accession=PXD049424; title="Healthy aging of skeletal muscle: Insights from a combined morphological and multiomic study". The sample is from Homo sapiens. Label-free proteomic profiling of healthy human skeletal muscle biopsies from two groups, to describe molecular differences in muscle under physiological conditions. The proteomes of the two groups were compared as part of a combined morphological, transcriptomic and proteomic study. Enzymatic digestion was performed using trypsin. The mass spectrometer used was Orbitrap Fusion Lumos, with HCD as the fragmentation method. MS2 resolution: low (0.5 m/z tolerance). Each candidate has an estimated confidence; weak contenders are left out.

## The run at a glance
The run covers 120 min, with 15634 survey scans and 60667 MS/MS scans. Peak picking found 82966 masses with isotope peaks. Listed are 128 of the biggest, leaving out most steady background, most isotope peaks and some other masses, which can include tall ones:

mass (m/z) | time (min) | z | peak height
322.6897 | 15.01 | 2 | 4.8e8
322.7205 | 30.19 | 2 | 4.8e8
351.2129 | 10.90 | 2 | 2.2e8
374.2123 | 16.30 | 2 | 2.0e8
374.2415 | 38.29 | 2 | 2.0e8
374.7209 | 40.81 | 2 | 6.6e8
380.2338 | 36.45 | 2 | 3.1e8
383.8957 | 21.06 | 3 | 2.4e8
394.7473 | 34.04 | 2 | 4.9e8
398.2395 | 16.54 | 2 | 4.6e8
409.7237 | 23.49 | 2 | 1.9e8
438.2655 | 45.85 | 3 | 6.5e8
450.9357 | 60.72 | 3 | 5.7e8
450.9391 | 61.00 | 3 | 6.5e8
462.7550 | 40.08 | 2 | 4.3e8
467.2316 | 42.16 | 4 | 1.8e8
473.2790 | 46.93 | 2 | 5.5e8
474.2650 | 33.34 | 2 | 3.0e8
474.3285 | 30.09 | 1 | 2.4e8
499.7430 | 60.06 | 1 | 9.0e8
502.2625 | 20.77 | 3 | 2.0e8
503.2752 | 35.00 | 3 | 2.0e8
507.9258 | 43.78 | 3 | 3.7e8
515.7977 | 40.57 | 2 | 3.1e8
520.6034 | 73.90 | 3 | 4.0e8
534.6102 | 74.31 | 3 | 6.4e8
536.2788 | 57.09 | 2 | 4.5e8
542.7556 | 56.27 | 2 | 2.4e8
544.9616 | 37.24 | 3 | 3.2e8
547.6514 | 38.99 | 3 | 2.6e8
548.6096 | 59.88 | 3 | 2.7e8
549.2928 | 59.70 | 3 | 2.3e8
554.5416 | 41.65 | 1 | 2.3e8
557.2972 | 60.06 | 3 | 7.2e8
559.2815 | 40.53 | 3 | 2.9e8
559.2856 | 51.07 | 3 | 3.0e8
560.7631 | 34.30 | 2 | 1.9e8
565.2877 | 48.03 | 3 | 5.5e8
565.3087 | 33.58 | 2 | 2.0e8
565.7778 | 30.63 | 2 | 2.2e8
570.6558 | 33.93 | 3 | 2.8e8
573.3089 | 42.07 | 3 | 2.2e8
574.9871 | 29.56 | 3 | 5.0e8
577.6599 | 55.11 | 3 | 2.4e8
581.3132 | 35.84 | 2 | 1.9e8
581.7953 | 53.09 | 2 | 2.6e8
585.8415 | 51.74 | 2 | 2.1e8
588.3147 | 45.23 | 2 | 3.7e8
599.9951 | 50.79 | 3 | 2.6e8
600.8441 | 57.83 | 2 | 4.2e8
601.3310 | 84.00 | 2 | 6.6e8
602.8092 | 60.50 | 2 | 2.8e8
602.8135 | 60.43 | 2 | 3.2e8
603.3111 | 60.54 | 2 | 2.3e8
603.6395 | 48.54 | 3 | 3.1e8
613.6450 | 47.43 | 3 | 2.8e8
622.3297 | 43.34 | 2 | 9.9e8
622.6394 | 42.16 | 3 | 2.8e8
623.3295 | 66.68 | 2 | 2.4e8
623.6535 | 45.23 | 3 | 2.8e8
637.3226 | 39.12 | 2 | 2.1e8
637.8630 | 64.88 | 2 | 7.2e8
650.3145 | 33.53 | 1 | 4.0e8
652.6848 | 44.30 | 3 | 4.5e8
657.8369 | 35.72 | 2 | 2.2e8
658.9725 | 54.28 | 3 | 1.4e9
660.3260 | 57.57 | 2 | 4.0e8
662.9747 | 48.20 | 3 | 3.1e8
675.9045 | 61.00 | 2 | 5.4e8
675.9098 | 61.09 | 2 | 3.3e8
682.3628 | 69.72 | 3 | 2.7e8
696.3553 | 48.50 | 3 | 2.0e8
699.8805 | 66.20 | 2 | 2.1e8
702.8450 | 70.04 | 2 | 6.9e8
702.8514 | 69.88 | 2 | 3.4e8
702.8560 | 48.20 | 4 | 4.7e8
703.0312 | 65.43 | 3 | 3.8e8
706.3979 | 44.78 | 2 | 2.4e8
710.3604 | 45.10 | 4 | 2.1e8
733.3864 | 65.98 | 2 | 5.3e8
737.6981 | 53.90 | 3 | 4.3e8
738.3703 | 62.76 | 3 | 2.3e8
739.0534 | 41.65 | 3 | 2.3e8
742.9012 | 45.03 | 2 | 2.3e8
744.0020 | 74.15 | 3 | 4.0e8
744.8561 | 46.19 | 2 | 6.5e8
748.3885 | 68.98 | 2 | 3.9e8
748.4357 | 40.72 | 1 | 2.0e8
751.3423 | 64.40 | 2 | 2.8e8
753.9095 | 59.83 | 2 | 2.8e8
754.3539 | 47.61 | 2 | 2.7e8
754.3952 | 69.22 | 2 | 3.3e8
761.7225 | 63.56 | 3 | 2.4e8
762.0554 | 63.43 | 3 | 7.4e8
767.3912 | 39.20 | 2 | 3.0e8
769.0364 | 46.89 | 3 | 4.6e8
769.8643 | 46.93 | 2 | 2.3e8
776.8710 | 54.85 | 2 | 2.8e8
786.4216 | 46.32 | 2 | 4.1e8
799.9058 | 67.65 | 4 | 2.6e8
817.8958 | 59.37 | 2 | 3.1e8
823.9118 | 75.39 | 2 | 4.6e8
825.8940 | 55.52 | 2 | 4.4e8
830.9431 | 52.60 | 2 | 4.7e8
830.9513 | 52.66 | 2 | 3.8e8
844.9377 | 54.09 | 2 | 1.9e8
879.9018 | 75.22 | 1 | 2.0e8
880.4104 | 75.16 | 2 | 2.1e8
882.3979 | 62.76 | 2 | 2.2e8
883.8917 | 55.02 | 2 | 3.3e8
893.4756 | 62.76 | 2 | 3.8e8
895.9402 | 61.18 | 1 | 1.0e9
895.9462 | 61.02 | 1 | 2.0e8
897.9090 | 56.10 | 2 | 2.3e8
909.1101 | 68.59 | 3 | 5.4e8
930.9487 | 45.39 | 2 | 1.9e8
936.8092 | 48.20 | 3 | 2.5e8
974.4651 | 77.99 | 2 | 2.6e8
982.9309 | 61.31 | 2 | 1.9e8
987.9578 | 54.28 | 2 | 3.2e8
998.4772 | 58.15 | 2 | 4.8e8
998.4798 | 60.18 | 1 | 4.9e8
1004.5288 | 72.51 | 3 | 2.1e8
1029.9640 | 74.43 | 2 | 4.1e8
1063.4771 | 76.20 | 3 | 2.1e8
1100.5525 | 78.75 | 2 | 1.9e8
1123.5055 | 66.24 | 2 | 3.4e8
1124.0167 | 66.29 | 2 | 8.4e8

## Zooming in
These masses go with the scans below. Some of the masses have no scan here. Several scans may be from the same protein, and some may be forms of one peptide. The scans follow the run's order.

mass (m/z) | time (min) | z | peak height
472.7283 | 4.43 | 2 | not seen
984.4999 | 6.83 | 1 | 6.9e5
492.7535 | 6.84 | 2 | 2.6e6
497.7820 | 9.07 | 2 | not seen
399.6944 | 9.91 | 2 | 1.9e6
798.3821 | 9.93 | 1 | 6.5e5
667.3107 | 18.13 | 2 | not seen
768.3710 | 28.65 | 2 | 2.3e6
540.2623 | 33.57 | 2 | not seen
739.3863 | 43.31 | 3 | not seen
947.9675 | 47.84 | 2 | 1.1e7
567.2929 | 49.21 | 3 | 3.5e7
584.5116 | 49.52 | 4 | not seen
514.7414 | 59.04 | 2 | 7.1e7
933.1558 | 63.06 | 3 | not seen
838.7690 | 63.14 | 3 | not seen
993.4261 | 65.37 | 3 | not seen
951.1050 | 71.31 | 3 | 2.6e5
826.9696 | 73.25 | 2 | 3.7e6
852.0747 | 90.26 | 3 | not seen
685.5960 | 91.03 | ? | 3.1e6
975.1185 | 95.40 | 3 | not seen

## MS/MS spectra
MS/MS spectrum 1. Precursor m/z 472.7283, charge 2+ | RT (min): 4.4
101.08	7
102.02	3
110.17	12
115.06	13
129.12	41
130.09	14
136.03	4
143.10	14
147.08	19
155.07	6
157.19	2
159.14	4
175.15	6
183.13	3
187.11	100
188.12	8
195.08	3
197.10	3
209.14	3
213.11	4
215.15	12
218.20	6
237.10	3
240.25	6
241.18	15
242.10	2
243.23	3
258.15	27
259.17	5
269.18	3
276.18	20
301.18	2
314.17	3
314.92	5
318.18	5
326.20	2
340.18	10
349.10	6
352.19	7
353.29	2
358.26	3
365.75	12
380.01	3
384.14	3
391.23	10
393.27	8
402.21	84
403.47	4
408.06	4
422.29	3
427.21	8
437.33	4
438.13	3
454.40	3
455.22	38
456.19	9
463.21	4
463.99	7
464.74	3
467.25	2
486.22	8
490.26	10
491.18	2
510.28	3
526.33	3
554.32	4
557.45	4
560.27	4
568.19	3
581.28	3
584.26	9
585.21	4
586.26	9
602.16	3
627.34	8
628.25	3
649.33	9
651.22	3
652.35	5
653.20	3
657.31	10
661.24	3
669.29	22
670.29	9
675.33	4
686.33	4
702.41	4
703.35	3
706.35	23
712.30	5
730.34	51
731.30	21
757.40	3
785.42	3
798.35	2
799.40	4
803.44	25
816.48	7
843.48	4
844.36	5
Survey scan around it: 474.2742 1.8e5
Best hit: TICHVDEK - very strong, 99%
From: Nebulin (NEB, P20929)
Annotation:
* 147.08 = y1
* 276.18 = y2
* 391.23 = y3
* 490.26 = y4
* 627.34 = y5
* 730.34 = y6
* 365.75 = y6++
* 843.48 = y7
* 215.15 = b2
* 318.18 = b3
* 455.22 = b4
* 554.32 = b5
* 669.29 = b6
* 798.35 = b7
* 129.12 = y1-H2O
* 258.15 = y2-H2O
* 712.30 = y6-H2O
* 197.10 = b2-H2O
* 187.11 = a2
* 427.21 = a4
* 110.17 = H immonium
* 456.19 = b4 13C
* 491.18 = y4 13C
* 628.25 = y5 13C
* 670.29 = b6 13C
* 731.30 = y6 13C

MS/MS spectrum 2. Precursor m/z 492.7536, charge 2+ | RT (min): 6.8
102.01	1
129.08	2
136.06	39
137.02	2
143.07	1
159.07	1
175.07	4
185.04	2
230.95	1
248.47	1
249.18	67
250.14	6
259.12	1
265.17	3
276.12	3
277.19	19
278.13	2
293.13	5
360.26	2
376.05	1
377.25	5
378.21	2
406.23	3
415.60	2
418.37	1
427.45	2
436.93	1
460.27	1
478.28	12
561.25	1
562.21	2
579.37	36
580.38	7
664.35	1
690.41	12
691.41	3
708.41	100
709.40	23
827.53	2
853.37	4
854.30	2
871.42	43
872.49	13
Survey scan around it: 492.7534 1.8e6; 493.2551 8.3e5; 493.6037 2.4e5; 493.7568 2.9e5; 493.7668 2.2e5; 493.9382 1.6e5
Best hit: IYETTTTR - very strong, 99%
From: Nebulin (NEB, P20929)
Annotation:
* 175.07 = y1
* 276.12 = y2
* 377.25 = y3
* 478.28 = y4
* 579.37 = y5
* 708.41 = y6
* 871.42 = y7
* 277.19 = b2
* 406.23 = b3
* 709.40 = b6
* 690.41 = y6-H2O
* 853.37 = y7-H2O
* 249.18 = a2
* 136.06 = Y immonium
* 854.30 = y7-H2O 13C
* 872.49 = y7 13C

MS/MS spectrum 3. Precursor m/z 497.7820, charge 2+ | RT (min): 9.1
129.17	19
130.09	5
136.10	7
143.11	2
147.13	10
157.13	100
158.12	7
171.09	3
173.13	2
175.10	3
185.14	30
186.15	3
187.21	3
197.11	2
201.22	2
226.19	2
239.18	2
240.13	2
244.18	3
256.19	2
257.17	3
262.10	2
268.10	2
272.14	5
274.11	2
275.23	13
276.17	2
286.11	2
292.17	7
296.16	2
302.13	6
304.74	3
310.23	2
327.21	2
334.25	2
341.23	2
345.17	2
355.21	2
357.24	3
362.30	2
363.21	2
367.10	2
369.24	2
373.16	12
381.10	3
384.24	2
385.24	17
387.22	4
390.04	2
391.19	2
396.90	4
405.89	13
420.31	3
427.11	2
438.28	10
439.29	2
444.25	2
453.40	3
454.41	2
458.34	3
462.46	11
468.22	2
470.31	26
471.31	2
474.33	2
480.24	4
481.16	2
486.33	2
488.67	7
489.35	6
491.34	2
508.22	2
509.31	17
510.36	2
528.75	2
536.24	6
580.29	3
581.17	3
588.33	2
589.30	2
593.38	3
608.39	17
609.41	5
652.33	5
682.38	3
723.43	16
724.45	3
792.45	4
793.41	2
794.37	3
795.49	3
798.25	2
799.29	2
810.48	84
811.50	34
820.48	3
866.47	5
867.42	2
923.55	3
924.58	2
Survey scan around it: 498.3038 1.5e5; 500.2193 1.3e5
Best hit: ALSDVAYKK - very strong, 99%
From: Nebulin (NEB, P20929)
Annotation:
* 147.13 = y1
* 275.23 = y2
* 438.28 = y3
* 509.31 = y4
* 608.39 = y5
* 723.43 = y6
* 810.48 = y7
* 405.89 = y7++
* 923.55 = y8
* 462.46 = y8++
* 185.14 = b2
* 272.14 = b3
* 387.22 = b4
* 129.17 = y1-H2O
* 257.17 = y2-H2O
* 420.31 = y3-H2O
* 792.45 = y7-H2O
* 369.24 = b4-H2O
* 157.13 = a2
* 244.18 = a3
* 820.48 = a8
* 136.10 = Y immonium
* 439.29 = y3 13C
* 510.36 = y4 13C
* 609.41 = y5 13C
* 724.45 = y6 13C
* 811.50 = y7 13C
* 924.58 = y8 13C

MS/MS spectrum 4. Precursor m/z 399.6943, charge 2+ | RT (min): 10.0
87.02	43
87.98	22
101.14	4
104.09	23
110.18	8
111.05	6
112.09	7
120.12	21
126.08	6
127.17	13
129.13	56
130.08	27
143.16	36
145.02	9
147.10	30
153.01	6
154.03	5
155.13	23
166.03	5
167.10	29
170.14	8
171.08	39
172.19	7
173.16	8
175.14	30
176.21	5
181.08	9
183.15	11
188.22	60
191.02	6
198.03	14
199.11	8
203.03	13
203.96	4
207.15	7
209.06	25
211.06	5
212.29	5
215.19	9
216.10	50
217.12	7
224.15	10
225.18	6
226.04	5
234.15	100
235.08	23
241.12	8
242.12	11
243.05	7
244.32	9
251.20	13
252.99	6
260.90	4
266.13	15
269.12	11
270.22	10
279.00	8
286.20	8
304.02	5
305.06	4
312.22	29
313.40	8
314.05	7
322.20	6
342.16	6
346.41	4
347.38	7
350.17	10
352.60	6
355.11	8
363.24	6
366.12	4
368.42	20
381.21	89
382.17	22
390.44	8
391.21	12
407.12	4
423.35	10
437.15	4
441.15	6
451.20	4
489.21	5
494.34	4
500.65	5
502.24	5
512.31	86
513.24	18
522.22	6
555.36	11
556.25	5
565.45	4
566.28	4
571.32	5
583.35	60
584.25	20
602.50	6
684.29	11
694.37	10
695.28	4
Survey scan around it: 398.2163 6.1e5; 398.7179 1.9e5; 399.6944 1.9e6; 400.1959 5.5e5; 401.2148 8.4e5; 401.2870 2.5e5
Best hit: NTAMFSK - very strong, 99%
From: Nebulin (NEB, P20929)
Annotation:
* 147.10 = y1
* 234.15 = y2
* 381.21 = y3
* 512.31 = y4
* 583.35 = y5
* 684.29 = y6
* 216.10 = b2
* 129.13 = y1-H2O
* 363.24 = y3-H2O
* 494.34 = y4-H2O
* 566.28 = y5-NH3
* 198.03 = b2-H2O
* 269.12 = b3-H2O
* 87.02 = a1
* 188.22 = a2
* 104.09 = M immonium
* 120.12 = F immonium
* 382.17 = y3 13C
* 513.24 = y4 13C
* 584.25 = y5 13C

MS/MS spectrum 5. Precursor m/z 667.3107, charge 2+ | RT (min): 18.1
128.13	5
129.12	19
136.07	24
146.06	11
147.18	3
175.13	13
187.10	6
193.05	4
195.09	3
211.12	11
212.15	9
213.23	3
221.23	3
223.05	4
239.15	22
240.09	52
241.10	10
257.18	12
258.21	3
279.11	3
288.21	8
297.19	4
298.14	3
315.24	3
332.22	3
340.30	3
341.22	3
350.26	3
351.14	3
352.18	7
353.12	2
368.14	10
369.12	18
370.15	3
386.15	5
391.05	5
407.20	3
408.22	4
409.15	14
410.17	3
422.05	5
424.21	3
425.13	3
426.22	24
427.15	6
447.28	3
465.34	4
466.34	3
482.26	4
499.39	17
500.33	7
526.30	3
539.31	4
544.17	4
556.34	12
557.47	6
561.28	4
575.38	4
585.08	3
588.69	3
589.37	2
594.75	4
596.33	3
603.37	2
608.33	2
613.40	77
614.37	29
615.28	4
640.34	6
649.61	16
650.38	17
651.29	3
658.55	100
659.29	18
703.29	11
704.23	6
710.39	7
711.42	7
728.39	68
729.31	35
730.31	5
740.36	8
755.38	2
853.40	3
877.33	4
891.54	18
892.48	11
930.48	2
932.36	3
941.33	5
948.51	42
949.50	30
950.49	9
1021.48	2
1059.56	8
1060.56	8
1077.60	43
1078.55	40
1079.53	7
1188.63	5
Best hit: QQEGYDGGPNLR - very strong, 99%
From: Leiomodin-2 (LMOD2, Q6P5Q4)
Annotation:
* 175.13 = y1
* 288.21 = y2
* 499.39 = y4
* 556.34 = y5
* 613.40 = y6
* 728.39 = y7
* 891.54 = y8
* 948.51 = y9
* 1077.60 = y10
* 603.37 = y11++
* 257.18 = b2
* 386.15 = b3
* 932.36 = b9
* 596.33 = y6-NH3
* 710.39 = y7-H2O
* 930.48 = y9-H2O
* 1059.56 = y10-H2O
* 1188.63 = y11-NH3
* 239.15 = b2-H2O
* 240.09 = b2-NH3
* 368.14 = b3-H2O
* 369.12 = b3-NH3
* 426.22 = b4-NH3
* 589.37 = b5-NH3
* 703.29 = b6-H2O
* 658.55 = parent-H2O++
* 136.07 = Y immonium
* 370.15 = b3-NH3 13C
* 427.15 = b4-NH3 13C
* 500.33 = y4 13C
* 614.37 = y6 13C
* 729.31 = y7 13C
* 892.48 = y8 13C
* 949.50 = y9 13C

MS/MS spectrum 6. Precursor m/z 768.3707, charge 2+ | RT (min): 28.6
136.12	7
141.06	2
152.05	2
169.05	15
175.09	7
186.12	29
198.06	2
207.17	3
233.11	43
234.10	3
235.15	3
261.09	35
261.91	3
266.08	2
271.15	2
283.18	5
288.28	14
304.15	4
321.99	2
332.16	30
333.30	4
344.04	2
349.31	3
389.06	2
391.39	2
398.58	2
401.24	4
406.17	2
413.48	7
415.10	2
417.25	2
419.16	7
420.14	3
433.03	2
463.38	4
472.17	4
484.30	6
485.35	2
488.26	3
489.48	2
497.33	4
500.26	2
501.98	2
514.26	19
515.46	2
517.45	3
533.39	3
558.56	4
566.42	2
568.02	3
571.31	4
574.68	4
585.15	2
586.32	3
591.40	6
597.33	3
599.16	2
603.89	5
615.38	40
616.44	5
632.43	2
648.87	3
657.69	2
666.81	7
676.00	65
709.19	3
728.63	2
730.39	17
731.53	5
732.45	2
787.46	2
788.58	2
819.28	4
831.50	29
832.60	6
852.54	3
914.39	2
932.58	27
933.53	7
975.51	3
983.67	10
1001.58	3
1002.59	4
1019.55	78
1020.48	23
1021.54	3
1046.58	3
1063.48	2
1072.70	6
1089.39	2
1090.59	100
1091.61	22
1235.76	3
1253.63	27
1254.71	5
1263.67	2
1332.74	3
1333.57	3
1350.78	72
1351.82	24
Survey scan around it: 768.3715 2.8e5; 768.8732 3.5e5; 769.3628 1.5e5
Best hit: GQPYASTTDTPELR - very strong, 99%
From: Nebulin (NEB, P20929)
Annotation:
* 175.09 = y1
* 288.28 = y2
* 417.25 = y3
* 514.26 = y4
* 615.38 = y5
* 730.39 = y6
* 831.50 = y7
* 932.58 = y8
* 1019.55 = y9
* 1090.59 = y10
* 1253.63 = y11
* 1350.78 = y12
* 676.00 = y12++
* 186.12 = b2
* 283.18 = b3
* 497.33 = y4-NH3
* 597.33 = y5-H2O
* 1001.58 = y9-H2O
* 1002.59 = y9-NH3
* 1332.74 = y12-H2O
* 169.05 = b2-NH3
* 266.08 = b3-NH3
* 500.26 = b5-NH3
* 586.32 = b6-H2O
* 136.12 = Y immonium
* 616.44 = y5 13C
* 731.53 = y6 13C
* 832.60 = y7 13C
* 933.53 = y8 13C
* 1020.48 = y9 13C
* 1091.61 = y10 13C
* 1254.71 = y11 13C
* 1333.57 = y12-H2O 13C
* 1351.82 = y12 13C

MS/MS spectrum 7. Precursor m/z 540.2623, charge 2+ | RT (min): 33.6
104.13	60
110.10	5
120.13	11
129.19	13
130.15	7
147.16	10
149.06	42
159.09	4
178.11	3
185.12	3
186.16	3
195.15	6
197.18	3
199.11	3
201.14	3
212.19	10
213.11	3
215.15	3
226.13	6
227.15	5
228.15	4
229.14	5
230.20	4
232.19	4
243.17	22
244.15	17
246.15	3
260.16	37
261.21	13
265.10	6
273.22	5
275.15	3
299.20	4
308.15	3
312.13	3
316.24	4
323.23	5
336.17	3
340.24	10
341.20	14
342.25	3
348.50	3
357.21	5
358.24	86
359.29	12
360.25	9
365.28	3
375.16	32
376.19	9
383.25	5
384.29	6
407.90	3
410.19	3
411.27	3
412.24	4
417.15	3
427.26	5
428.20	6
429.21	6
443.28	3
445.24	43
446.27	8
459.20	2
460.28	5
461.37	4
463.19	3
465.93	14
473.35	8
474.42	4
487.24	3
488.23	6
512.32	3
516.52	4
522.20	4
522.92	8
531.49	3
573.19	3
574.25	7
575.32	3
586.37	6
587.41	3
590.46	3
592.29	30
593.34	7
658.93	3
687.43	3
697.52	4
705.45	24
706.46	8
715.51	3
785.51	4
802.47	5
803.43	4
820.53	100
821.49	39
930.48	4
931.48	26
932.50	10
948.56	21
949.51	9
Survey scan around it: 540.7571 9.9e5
Best hit: MQDLFSPNK - very strong, 99%
From: Nebulin (NEB, P20929)
Annotation:
* 147.16 = y1
* 261.21 = y2
* 358.24 = y3
* 445.24 = y4
* 592.29 = y5
* 705.45 = y6
* 820.53 = y7
* 948.56 = y8
* 260.16 = b2
* 375.16 = b3
* 488.23 = b4
* 129.19 = y1-H2O
* 340.24 = y3-H2O
* 341.20 = y3-NH3
* 427.26 = y4-H2O
* 687.43 = y6-H2O
* 930.48 = y8-H2O
* 931.48 = y8-NH3
* 465.93 = y8-H2O++
* 357.21 = b3-H2O
* 232.19 = a2
* 243.17 = b2-NH3 or y2-H2O
* 120.13 = F immonium
* 359.29 = y3 13C
* 376.19 = b3 13C
* 446.27 = y4 13C
* 593.34 = y5 13C
* 706.46 = y6 13C
* 821.49 = y7 13C
* 932.50 = y8-NH3 13C
* 949.51 = y8 13C

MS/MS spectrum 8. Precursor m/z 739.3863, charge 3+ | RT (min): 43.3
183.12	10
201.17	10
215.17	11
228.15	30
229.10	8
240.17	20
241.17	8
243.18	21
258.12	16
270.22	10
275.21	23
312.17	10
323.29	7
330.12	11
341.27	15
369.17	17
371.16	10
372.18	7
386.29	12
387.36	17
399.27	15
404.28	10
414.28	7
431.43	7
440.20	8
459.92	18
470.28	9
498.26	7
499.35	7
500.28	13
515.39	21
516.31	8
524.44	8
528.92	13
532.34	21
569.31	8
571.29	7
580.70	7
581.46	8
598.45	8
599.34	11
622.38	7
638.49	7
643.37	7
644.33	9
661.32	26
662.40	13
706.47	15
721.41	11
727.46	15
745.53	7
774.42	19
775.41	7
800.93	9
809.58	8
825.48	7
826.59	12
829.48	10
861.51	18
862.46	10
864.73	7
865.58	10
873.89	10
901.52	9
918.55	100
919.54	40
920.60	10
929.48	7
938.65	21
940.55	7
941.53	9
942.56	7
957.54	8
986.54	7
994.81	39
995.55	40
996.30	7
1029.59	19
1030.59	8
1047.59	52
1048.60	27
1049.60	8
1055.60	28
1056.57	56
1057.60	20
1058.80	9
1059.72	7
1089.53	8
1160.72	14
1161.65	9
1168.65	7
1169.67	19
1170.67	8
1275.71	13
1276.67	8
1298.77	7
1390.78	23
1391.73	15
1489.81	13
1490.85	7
Best hit: none found

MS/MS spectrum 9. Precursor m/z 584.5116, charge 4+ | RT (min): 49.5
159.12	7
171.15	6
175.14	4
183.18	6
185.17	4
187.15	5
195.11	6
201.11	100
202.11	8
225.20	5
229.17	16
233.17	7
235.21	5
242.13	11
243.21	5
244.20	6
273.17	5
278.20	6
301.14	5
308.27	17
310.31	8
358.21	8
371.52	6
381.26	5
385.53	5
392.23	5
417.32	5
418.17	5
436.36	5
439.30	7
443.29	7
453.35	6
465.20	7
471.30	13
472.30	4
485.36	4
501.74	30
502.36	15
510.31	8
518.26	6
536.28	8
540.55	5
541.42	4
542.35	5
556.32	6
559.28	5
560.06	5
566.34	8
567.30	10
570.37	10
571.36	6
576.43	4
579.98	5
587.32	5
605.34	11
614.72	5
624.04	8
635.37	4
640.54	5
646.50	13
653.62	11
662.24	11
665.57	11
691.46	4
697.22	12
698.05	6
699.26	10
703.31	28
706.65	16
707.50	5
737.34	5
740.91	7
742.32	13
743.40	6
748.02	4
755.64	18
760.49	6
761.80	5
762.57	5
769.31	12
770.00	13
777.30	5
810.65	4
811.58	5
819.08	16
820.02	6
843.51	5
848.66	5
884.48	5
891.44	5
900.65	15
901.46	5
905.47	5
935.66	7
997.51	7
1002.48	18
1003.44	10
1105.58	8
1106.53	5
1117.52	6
Best hit: DILGHYVGSFEDPYHSHCMK - very strong, 99%
From: Nebulin (NEB, P20929)
Annotation:
* 278.20 = y2
* 605.34 = y5
* 742.32 = y6
* 905.47 = y7
* 1002.48 = y8
* 501.74 = y8++
* 1117.52 = y9
* 624.04 = y10++
* 769.31 = y13++
* 819.08 = y14++
* 997.51 = y17++
* 665.57 = y17+++
* 703.31 = y18+++
* 229.17 = b2
* 536.28 = b5
* 699.26 = b6
* 587.32 = y5-H2O
* 201.11 = a2
* 646.50 = y16+++ or b17-H2O+++
* 697.22 = y11++ or y18-H2O+++
* 900.65 = y15++ or b16-H2O++
* 743.40 = y6 13C
* 1003.44 = y8 13C

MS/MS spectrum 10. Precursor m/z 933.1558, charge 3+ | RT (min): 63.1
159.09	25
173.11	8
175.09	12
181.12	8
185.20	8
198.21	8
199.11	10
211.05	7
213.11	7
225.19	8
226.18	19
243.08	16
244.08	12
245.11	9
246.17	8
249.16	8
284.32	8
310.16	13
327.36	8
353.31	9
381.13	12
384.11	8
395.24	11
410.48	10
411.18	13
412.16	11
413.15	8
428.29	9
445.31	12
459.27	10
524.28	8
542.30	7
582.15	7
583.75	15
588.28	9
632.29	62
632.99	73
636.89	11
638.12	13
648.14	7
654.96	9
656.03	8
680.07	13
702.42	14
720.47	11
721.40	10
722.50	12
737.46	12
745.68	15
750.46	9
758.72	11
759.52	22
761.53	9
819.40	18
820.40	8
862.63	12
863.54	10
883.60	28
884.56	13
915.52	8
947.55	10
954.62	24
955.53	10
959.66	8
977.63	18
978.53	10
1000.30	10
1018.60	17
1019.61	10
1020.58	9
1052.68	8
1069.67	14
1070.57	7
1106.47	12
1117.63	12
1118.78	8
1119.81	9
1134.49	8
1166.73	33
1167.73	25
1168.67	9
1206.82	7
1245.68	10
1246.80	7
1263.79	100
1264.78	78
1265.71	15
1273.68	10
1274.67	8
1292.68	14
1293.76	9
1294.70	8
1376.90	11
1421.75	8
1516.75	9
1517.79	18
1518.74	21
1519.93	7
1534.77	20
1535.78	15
Best hit: QNWEDTKDKYLLPPDAPELVQAVK - very strong, 99%
From: Nebulin (NEB, P20929)
Annotation:
* 445.31 = y4
* 883.60 = y8
* 954.62 = y9
* 1069.67 = y10
* 1166.73 = y11
* 1263.79 = y12
* 632.29 = y12++
* 1376.90 = y13
* 745.68 = y14++
* 243.08 = b2
* 654.96 = b10++
* 1421.75 = b11
* 1534.77 = b12
* 428.29 = y4-NH3
* 680.07 = y13-H2O++
* 225.19 = b2-H2O
* 226.18 = b2-NH3
* 1117.63 = a9
* 159.09 = W immonium
* 884.56 = y8 13C
* 955.53 = y9 13C
* 1070.57 = y10 13C
* 1167.73 = y11 13C
* 1264.78 = y12 13C
* 1535.78 = b12 13C

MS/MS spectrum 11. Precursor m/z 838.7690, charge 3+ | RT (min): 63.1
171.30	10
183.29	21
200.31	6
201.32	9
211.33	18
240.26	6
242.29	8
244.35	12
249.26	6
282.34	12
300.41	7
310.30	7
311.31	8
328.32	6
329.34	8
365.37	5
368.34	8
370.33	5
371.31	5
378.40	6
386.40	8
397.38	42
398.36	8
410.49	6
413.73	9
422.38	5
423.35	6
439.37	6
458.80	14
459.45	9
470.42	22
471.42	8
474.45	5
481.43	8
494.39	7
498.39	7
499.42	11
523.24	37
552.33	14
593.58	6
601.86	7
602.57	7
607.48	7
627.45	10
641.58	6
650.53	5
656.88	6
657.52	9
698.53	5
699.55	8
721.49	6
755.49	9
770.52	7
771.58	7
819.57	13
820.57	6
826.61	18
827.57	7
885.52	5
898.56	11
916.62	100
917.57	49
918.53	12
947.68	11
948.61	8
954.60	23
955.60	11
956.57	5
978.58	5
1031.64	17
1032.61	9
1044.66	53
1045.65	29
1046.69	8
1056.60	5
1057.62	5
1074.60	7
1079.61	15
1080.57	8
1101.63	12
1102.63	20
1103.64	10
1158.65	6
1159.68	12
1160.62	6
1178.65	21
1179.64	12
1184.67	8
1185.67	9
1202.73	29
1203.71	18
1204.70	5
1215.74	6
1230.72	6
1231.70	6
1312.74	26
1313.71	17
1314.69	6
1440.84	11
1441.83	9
Best hit: KGLAEQQAQFTPLADPPDIEFAK - very strong, 99%
From: Nebulin (NEB, P20929)
Annotation:
* 365.37 = y3
* 183.29 = y3++
* 494.39 = y4
* 607.48 = y5
* 819.57 = y7
* 410.49 = y7++
* 916.62 = y8
* 458.80 = y8++
* 1031.64 = y9
* 1102.63 = y10
* 1215.74 = y11
* 1312.74 = y12
* 656.88 = y12++
* 370.33 = b4
* 499.42 = b5
* 627.45 = b6
* 755.49 = b7
* 378.40 = b7++
* 826.61 = b8
* 413.73 = b8++
* 1101.63 = b10
* 1202.73 = b11
* 601.86 = b11++
* 650.53 = b12++
* 200.31 = y2-H2O
* 201.32 = y2-NH3
* 898.56 = y8-H2O
* 282.34 = b3-NH3
* 481.43 = b5-H2O
* 954.60 = b9 or b18++
* 820.57 = y7 13C
* 827.57 = b8 13C
* 917.57 = y8 13C
* 1032.61 = y9 13C
* 1103.64 = y10 13C
* 1203.71 = b11 13C
* 1313.71 = y12 13C

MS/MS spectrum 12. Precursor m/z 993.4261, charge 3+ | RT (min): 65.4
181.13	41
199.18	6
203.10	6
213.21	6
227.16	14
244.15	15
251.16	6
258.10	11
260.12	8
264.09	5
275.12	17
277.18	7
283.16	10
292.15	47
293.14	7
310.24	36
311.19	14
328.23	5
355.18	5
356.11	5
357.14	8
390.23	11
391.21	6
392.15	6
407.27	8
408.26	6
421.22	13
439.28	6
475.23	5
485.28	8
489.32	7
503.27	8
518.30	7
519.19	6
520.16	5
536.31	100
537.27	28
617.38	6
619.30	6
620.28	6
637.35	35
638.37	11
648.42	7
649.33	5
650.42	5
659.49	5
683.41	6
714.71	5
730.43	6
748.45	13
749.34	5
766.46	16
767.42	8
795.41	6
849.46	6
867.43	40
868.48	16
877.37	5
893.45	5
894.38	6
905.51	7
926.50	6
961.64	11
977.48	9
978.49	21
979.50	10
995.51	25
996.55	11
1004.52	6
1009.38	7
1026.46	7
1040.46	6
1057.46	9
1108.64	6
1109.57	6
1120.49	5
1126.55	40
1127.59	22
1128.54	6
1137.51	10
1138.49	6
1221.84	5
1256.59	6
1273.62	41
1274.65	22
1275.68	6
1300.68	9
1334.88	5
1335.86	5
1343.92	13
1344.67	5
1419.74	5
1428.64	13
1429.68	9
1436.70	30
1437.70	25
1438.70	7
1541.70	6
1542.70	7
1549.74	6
Best hit: YQEDFENMKDQIYFMQTETPEYK picked at isotope +1 - moderate, 75%; else YQEDFENMKDQ[+0.9840]IYFMQTETPEYK - very weak, 10%; else none of these - very weak, 15%
From: Nebulin (NEB, P20929)
Annotation (best match):
* 310.24 = y2
* 439.28 = y3
* 536.31 = y4
* 637.35 = y5
* 766.46 = y6
* 867.43 = y7
* 995.51 = y8
* 1126.55 = y9
* 1273.62 = y10
* 1436.70 = y11
* 1549.74 = y12
* 1026.46 = y16++
* 1343.92 = y21++
* 292.15 = b2
* 421.22 = b3
* 683.41 = b5
* 1057.46 = b8
* 1300.68 = b10
* 1428.64 = b11
* 1541.70 = b12
* 619.30 = y5-H2O
* 748.45 = y6-H2O
* 849.46 = y7-H2O
* 977.48 = y8-H2O
* 978.49 = y8-NH3
* 1108.64 = y9-H2O
* 1256.59 = y10-NH3
* 275.12 = b2-NH3
* 795.41 = b6-NH3
* 1040.46 = b8-NH3
* 264.09 = a2
* 537.27 = y4 13C
* 638.37 = y5 13C
* 767.42 = y6 13C
* 868.48 = y7 13C
* 979.50 = y8-NH3 13C
* 996.55 = y8 13C
* 1127.59 = y9 13C
* 1274.65 = y10 13C
* 1429.68 = b11 13C
* 1437.70 = y11 13C

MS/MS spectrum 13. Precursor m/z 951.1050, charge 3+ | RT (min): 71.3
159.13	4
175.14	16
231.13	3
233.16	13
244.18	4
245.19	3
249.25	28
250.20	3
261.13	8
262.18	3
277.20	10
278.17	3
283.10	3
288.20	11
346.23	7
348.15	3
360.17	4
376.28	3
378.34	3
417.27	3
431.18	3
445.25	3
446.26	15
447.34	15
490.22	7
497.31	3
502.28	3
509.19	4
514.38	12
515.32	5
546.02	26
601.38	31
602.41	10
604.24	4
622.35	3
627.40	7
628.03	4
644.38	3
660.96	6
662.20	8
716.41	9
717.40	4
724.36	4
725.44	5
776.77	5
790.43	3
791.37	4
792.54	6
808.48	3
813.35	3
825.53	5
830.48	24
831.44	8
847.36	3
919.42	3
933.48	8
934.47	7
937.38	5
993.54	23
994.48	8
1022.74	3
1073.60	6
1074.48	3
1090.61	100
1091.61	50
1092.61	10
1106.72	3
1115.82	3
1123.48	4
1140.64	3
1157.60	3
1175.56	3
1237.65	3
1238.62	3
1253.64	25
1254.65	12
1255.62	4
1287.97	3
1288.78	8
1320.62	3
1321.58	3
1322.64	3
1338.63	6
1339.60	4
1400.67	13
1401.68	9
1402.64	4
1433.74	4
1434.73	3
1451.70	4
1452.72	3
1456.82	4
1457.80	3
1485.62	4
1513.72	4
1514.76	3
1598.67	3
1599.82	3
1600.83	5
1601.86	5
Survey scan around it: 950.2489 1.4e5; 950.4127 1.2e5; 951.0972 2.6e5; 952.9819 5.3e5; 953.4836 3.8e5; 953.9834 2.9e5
Best hit: LYTEDWEADKSLFYPYNDSPELR - very strong, 99%
From: Nebulin (NEB, P20929)
Annotation:
* 175.14 = y1
* 288.20 = y2
* 417.27 = y3
* 514.38 = y4
* 601.38 = y5
* 716.41 = y6
* 830.48 = y7
* 993.54 = y8
* 1090.61 = y9
* 546.02 = y9++
* 1253.64 = y10
* 1400.67 = y11
* 1513.72 = y12
* 1600.83 = y13
* 1237.65 = y20++
* 277.20 = b2
* 378.34 = b3
* 622.35 = b5
* 808.48 = b6
* 937.38 = b7
* 1123.48 = b9
* 1338.63 = b11
* 1451.70 = b12
* 790.43 = b6-H2O
* 919.42 = b7-H2O
* 1320.62 = b11-H2O
* 1433.74 = b12-H2O
* 249.25 = a2
* 159.13 = W immonium
* 515.32 = y4 13C
* 602.41 = y5 13C
* 831.44 = y7 13C
* 994.48 = y8 13C
* 1091.61 = y9 13C
* 1254.65 = y10 13C
* 1339.60 = b11 13C
* 1401.68 = y11 13C
* 1452.72 = b12 13C
* 1514.76 = y12 13C
* 1601.86 = y13 13C

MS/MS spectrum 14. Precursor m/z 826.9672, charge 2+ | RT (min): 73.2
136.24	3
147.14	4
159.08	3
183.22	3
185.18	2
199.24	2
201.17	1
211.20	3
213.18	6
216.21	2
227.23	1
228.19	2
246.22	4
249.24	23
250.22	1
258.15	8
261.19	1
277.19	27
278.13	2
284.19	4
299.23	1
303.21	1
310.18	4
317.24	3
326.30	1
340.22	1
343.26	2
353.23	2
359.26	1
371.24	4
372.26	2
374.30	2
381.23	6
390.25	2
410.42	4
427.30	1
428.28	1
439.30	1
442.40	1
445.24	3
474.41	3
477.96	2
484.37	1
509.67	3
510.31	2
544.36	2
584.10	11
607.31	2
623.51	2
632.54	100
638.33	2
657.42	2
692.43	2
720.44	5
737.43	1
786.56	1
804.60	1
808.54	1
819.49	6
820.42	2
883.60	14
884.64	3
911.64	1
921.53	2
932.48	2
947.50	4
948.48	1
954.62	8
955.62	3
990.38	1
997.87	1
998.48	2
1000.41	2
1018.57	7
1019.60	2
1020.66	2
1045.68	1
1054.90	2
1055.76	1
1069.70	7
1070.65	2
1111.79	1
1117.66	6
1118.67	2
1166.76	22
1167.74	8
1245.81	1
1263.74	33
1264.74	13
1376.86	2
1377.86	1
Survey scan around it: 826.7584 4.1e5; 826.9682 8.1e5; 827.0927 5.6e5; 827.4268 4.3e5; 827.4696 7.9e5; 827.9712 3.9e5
Against scan 10, the neutral mass is about 1144.53 Da lighter. Shared peaks include that scan's y4, y8, y9, y10, y11, y12 and y12++. Moved by the same mass: that scan's b11 to 277.19 (b2 here), b12 to 390.25 (b3 here).
Best hit: YLLPPDAPELVQAVK - very strong, 99%
From: Nebulin (NEB, P20929)
Annotation:
* 147.14 = y1
* 246.22 = y2
* 317.24 = y3
* 445.24 = y4
* 544.36 = y5
* 657.42 = y6
* 883.60 = y8
* 954.62 = y9
* 1069.70 = y10
* 1166.76 = y11
* 584.10 = y11++
* 1263.74 = y12
* 632.54 = y12++
* 277.19 = b2
* 390.25 = b3
* 249.24 = a2
* 884.64 = y8 13C
* 955.62 = y9 13C
* 1070.65 = y10 13C
* 1167.74 = y11 13C
* 1264.74 = y12 13C

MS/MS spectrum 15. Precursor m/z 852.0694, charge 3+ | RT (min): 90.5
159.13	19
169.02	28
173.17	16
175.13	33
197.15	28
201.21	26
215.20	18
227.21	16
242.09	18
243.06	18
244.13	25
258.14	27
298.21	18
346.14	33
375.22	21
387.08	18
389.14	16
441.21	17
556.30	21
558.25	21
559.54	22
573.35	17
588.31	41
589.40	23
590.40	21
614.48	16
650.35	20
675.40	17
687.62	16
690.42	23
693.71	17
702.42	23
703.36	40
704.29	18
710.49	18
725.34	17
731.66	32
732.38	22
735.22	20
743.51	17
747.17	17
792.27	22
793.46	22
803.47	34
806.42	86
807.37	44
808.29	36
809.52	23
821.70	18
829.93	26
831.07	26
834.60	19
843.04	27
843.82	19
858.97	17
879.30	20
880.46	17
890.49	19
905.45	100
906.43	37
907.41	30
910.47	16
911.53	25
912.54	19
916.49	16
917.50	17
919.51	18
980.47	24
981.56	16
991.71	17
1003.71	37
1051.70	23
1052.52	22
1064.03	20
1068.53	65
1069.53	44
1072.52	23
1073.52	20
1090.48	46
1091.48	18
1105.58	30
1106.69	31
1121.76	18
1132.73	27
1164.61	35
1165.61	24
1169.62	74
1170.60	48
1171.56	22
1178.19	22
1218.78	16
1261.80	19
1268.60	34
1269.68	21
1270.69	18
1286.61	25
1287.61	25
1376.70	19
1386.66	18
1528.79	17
Best hit: KEPEAFDWSPVVTYVCDLEGNR - very strong, 99%
From: Nicotinamide N-methyltransferase (NNMT, P40261)
Annotation:
* 175.13 = y1
* 346.14 = y3
* 588.31 = y5
* 703.36 = y6
* 806.42 = y7
* 905.45 = y8
* 1068.53 = y9
* 1169.62 = y10
* 1268.60 = y11
* 258.14 = b2
* 702.42 = b6
* 1090.48 = b9
* 1286.61 = b11
* 693.71 = b12++
* 1072.52 = b9-H2O
* 917.50 = b16-H2O++
* 159.13 = W immonium
* 704.29 = y6 13C
* 807.37 = y7 13C
* 906.43 = y8 13C
* 1069.53 = y9 13C
* 1091.48 = b9 13C
* 1170.60 = y10 13C
* 1269.68 = y11 13C
* 1287.61 = b11 13C

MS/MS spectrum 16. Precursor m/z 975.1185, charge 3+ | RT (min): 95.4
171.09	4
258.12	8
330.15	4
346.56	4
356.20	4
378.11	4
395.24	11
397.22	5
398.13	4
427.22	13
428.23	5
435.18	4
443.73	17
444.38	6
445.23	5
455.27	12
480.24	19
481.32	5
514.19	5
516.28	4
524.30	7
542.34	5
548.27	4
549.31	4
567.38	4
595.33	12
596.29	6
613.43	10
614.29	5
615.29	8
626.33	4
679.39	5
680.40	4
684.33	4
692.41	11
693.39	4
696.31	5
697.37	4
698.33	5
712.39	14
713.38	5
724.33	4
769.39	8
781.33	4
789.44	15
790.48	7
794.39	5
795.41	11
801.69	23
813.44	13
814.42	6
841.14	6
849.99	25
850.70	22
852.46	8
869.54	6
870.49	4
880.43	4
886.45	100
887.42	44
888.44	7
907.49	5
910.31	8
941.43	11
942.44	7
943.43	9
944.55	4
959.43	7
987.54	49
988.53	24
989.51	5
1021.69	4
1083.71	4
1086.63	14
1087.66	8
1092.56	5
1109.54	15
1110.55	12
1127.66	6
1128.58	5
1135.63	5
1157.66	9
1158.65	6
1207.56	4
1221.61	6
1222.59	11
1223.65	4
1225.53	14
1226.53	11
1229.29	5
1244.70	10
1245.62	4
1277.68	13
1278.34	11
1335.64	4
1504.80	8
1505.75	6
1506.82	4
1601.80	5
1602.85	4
Best hit: NMTS[+79.9663]PIADFPAPPPYSAVTPPPDAFSR - strong, 90%; else NMT[+79.9663]SPIADFPAPPPYSAVTPPPDAFSR - very weak, 5%
The doubt is over which residue is modified.
From: Synaptopodin-2 (SYNPO2, Q9UMS6)
Annotation (best match):
* 480.24 = y4
* 595.33 = y5
* 692.41 = y6
* 789.44 = y7
* 395.24 = y7++
* 886.45 = y8
* 443.73 = y8++
* 987.54 = y9
* 1086.63 = y10
* 1157.66 = y11
* 1244.70 = y12
* 1504.80 = y14
* 1601.80 = y15
* 801.69 = y15++
* 849.99 = y16++
* 514.19 = b4
* 724.33 = b6
* 795.41 = b7
* 910.31 = b8
* 1225.53 = b11
* 1222.59 = b23++
* 330.15 = b3-NH3
* 626.33 = b6-H3PO4
* 959.43 = b9-H3PO4
* 1127.66 = b11-H3PO4
* 1207.56 = b11-H2O
* 481.32 = y4 13C
* 596.29 = y5 13C
* 693.39 = y6 13C
* 790.48 = y7 13C
* 887.42 = y8 13C
* 988.53 = y9 13C
* 1087.66 = y10 13C
* 1128.58 = b11-H3PO4 13C
* 1158.65 = y11 13C
* 1226.53 = b11 13C
* 1245.62 = y12 13C
* 1505.75 = y14 13C
* 1602.85 = y15 13C

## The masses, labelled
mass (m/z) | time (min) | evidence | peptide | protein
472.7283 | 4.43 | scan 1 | TICHVDEK | NEB
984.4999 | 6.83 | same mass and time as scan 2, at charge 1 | IYETTTTR | NEB
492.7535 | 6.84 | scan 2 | IYETTTTR | NEB
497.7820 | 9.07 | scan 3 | ALSDVAYKK | NEB
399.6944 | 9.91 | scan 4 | NTAMFSK | NEB
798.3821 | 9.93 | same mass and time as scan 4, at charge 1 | NTAMFSK | NEB
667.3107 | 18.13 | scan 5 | QQEGYDGGPNLR | LMOD2
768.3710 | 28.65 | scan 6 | GQPYASTTDTPELR | NEB
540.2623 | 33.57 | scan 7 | MQDLFSPNK | NEB
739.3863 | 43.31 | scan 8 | unlabelled | -
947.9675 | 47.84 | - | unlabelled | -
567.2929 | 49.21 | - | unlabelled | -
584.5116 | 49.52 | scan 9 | DILGHYVGSFEDPYHSHCMK | NEB
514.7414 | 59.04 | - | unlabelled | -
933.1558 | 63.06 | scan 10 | QNWEDTKDKYLLPPDAPELVQAVK | NEB
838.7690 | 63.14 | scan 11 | KGLAEQQAQFTPLADPPDIEFAK | NEB
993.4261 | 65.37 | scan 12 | YQEDFENMKDQIYFMQTETPEYK picked at isotope +1 (modification uncertain) | NEB
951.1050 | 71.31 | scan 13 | LYTEDWEADKSLFYPYNDSPELR | NEB
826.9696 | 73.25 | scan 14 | YLLPPDAPELVQAVK | NEB
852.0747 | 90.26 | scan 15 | KEPEAFDWSPVVTYVCDLEGNR | NNMT
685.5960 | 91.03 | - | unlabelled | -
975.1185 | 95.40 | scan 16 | NMTS[+79.9663]PIADFPAPPPYSAVTPPPDAFSR (site uncertain) | SYNPO2

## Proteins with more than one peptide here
- Scans 1, 2, 3, 4, 6, 7, 9, 10, 11, 12, 13 and 14: 12 peptides of Nebulin (NEB, P20929). These scans cover residues 31-38, 92-100, 110-123, 146-153, 174-204, 206-228, 236-266, 312-334 and 429-448 of its 8525 residues.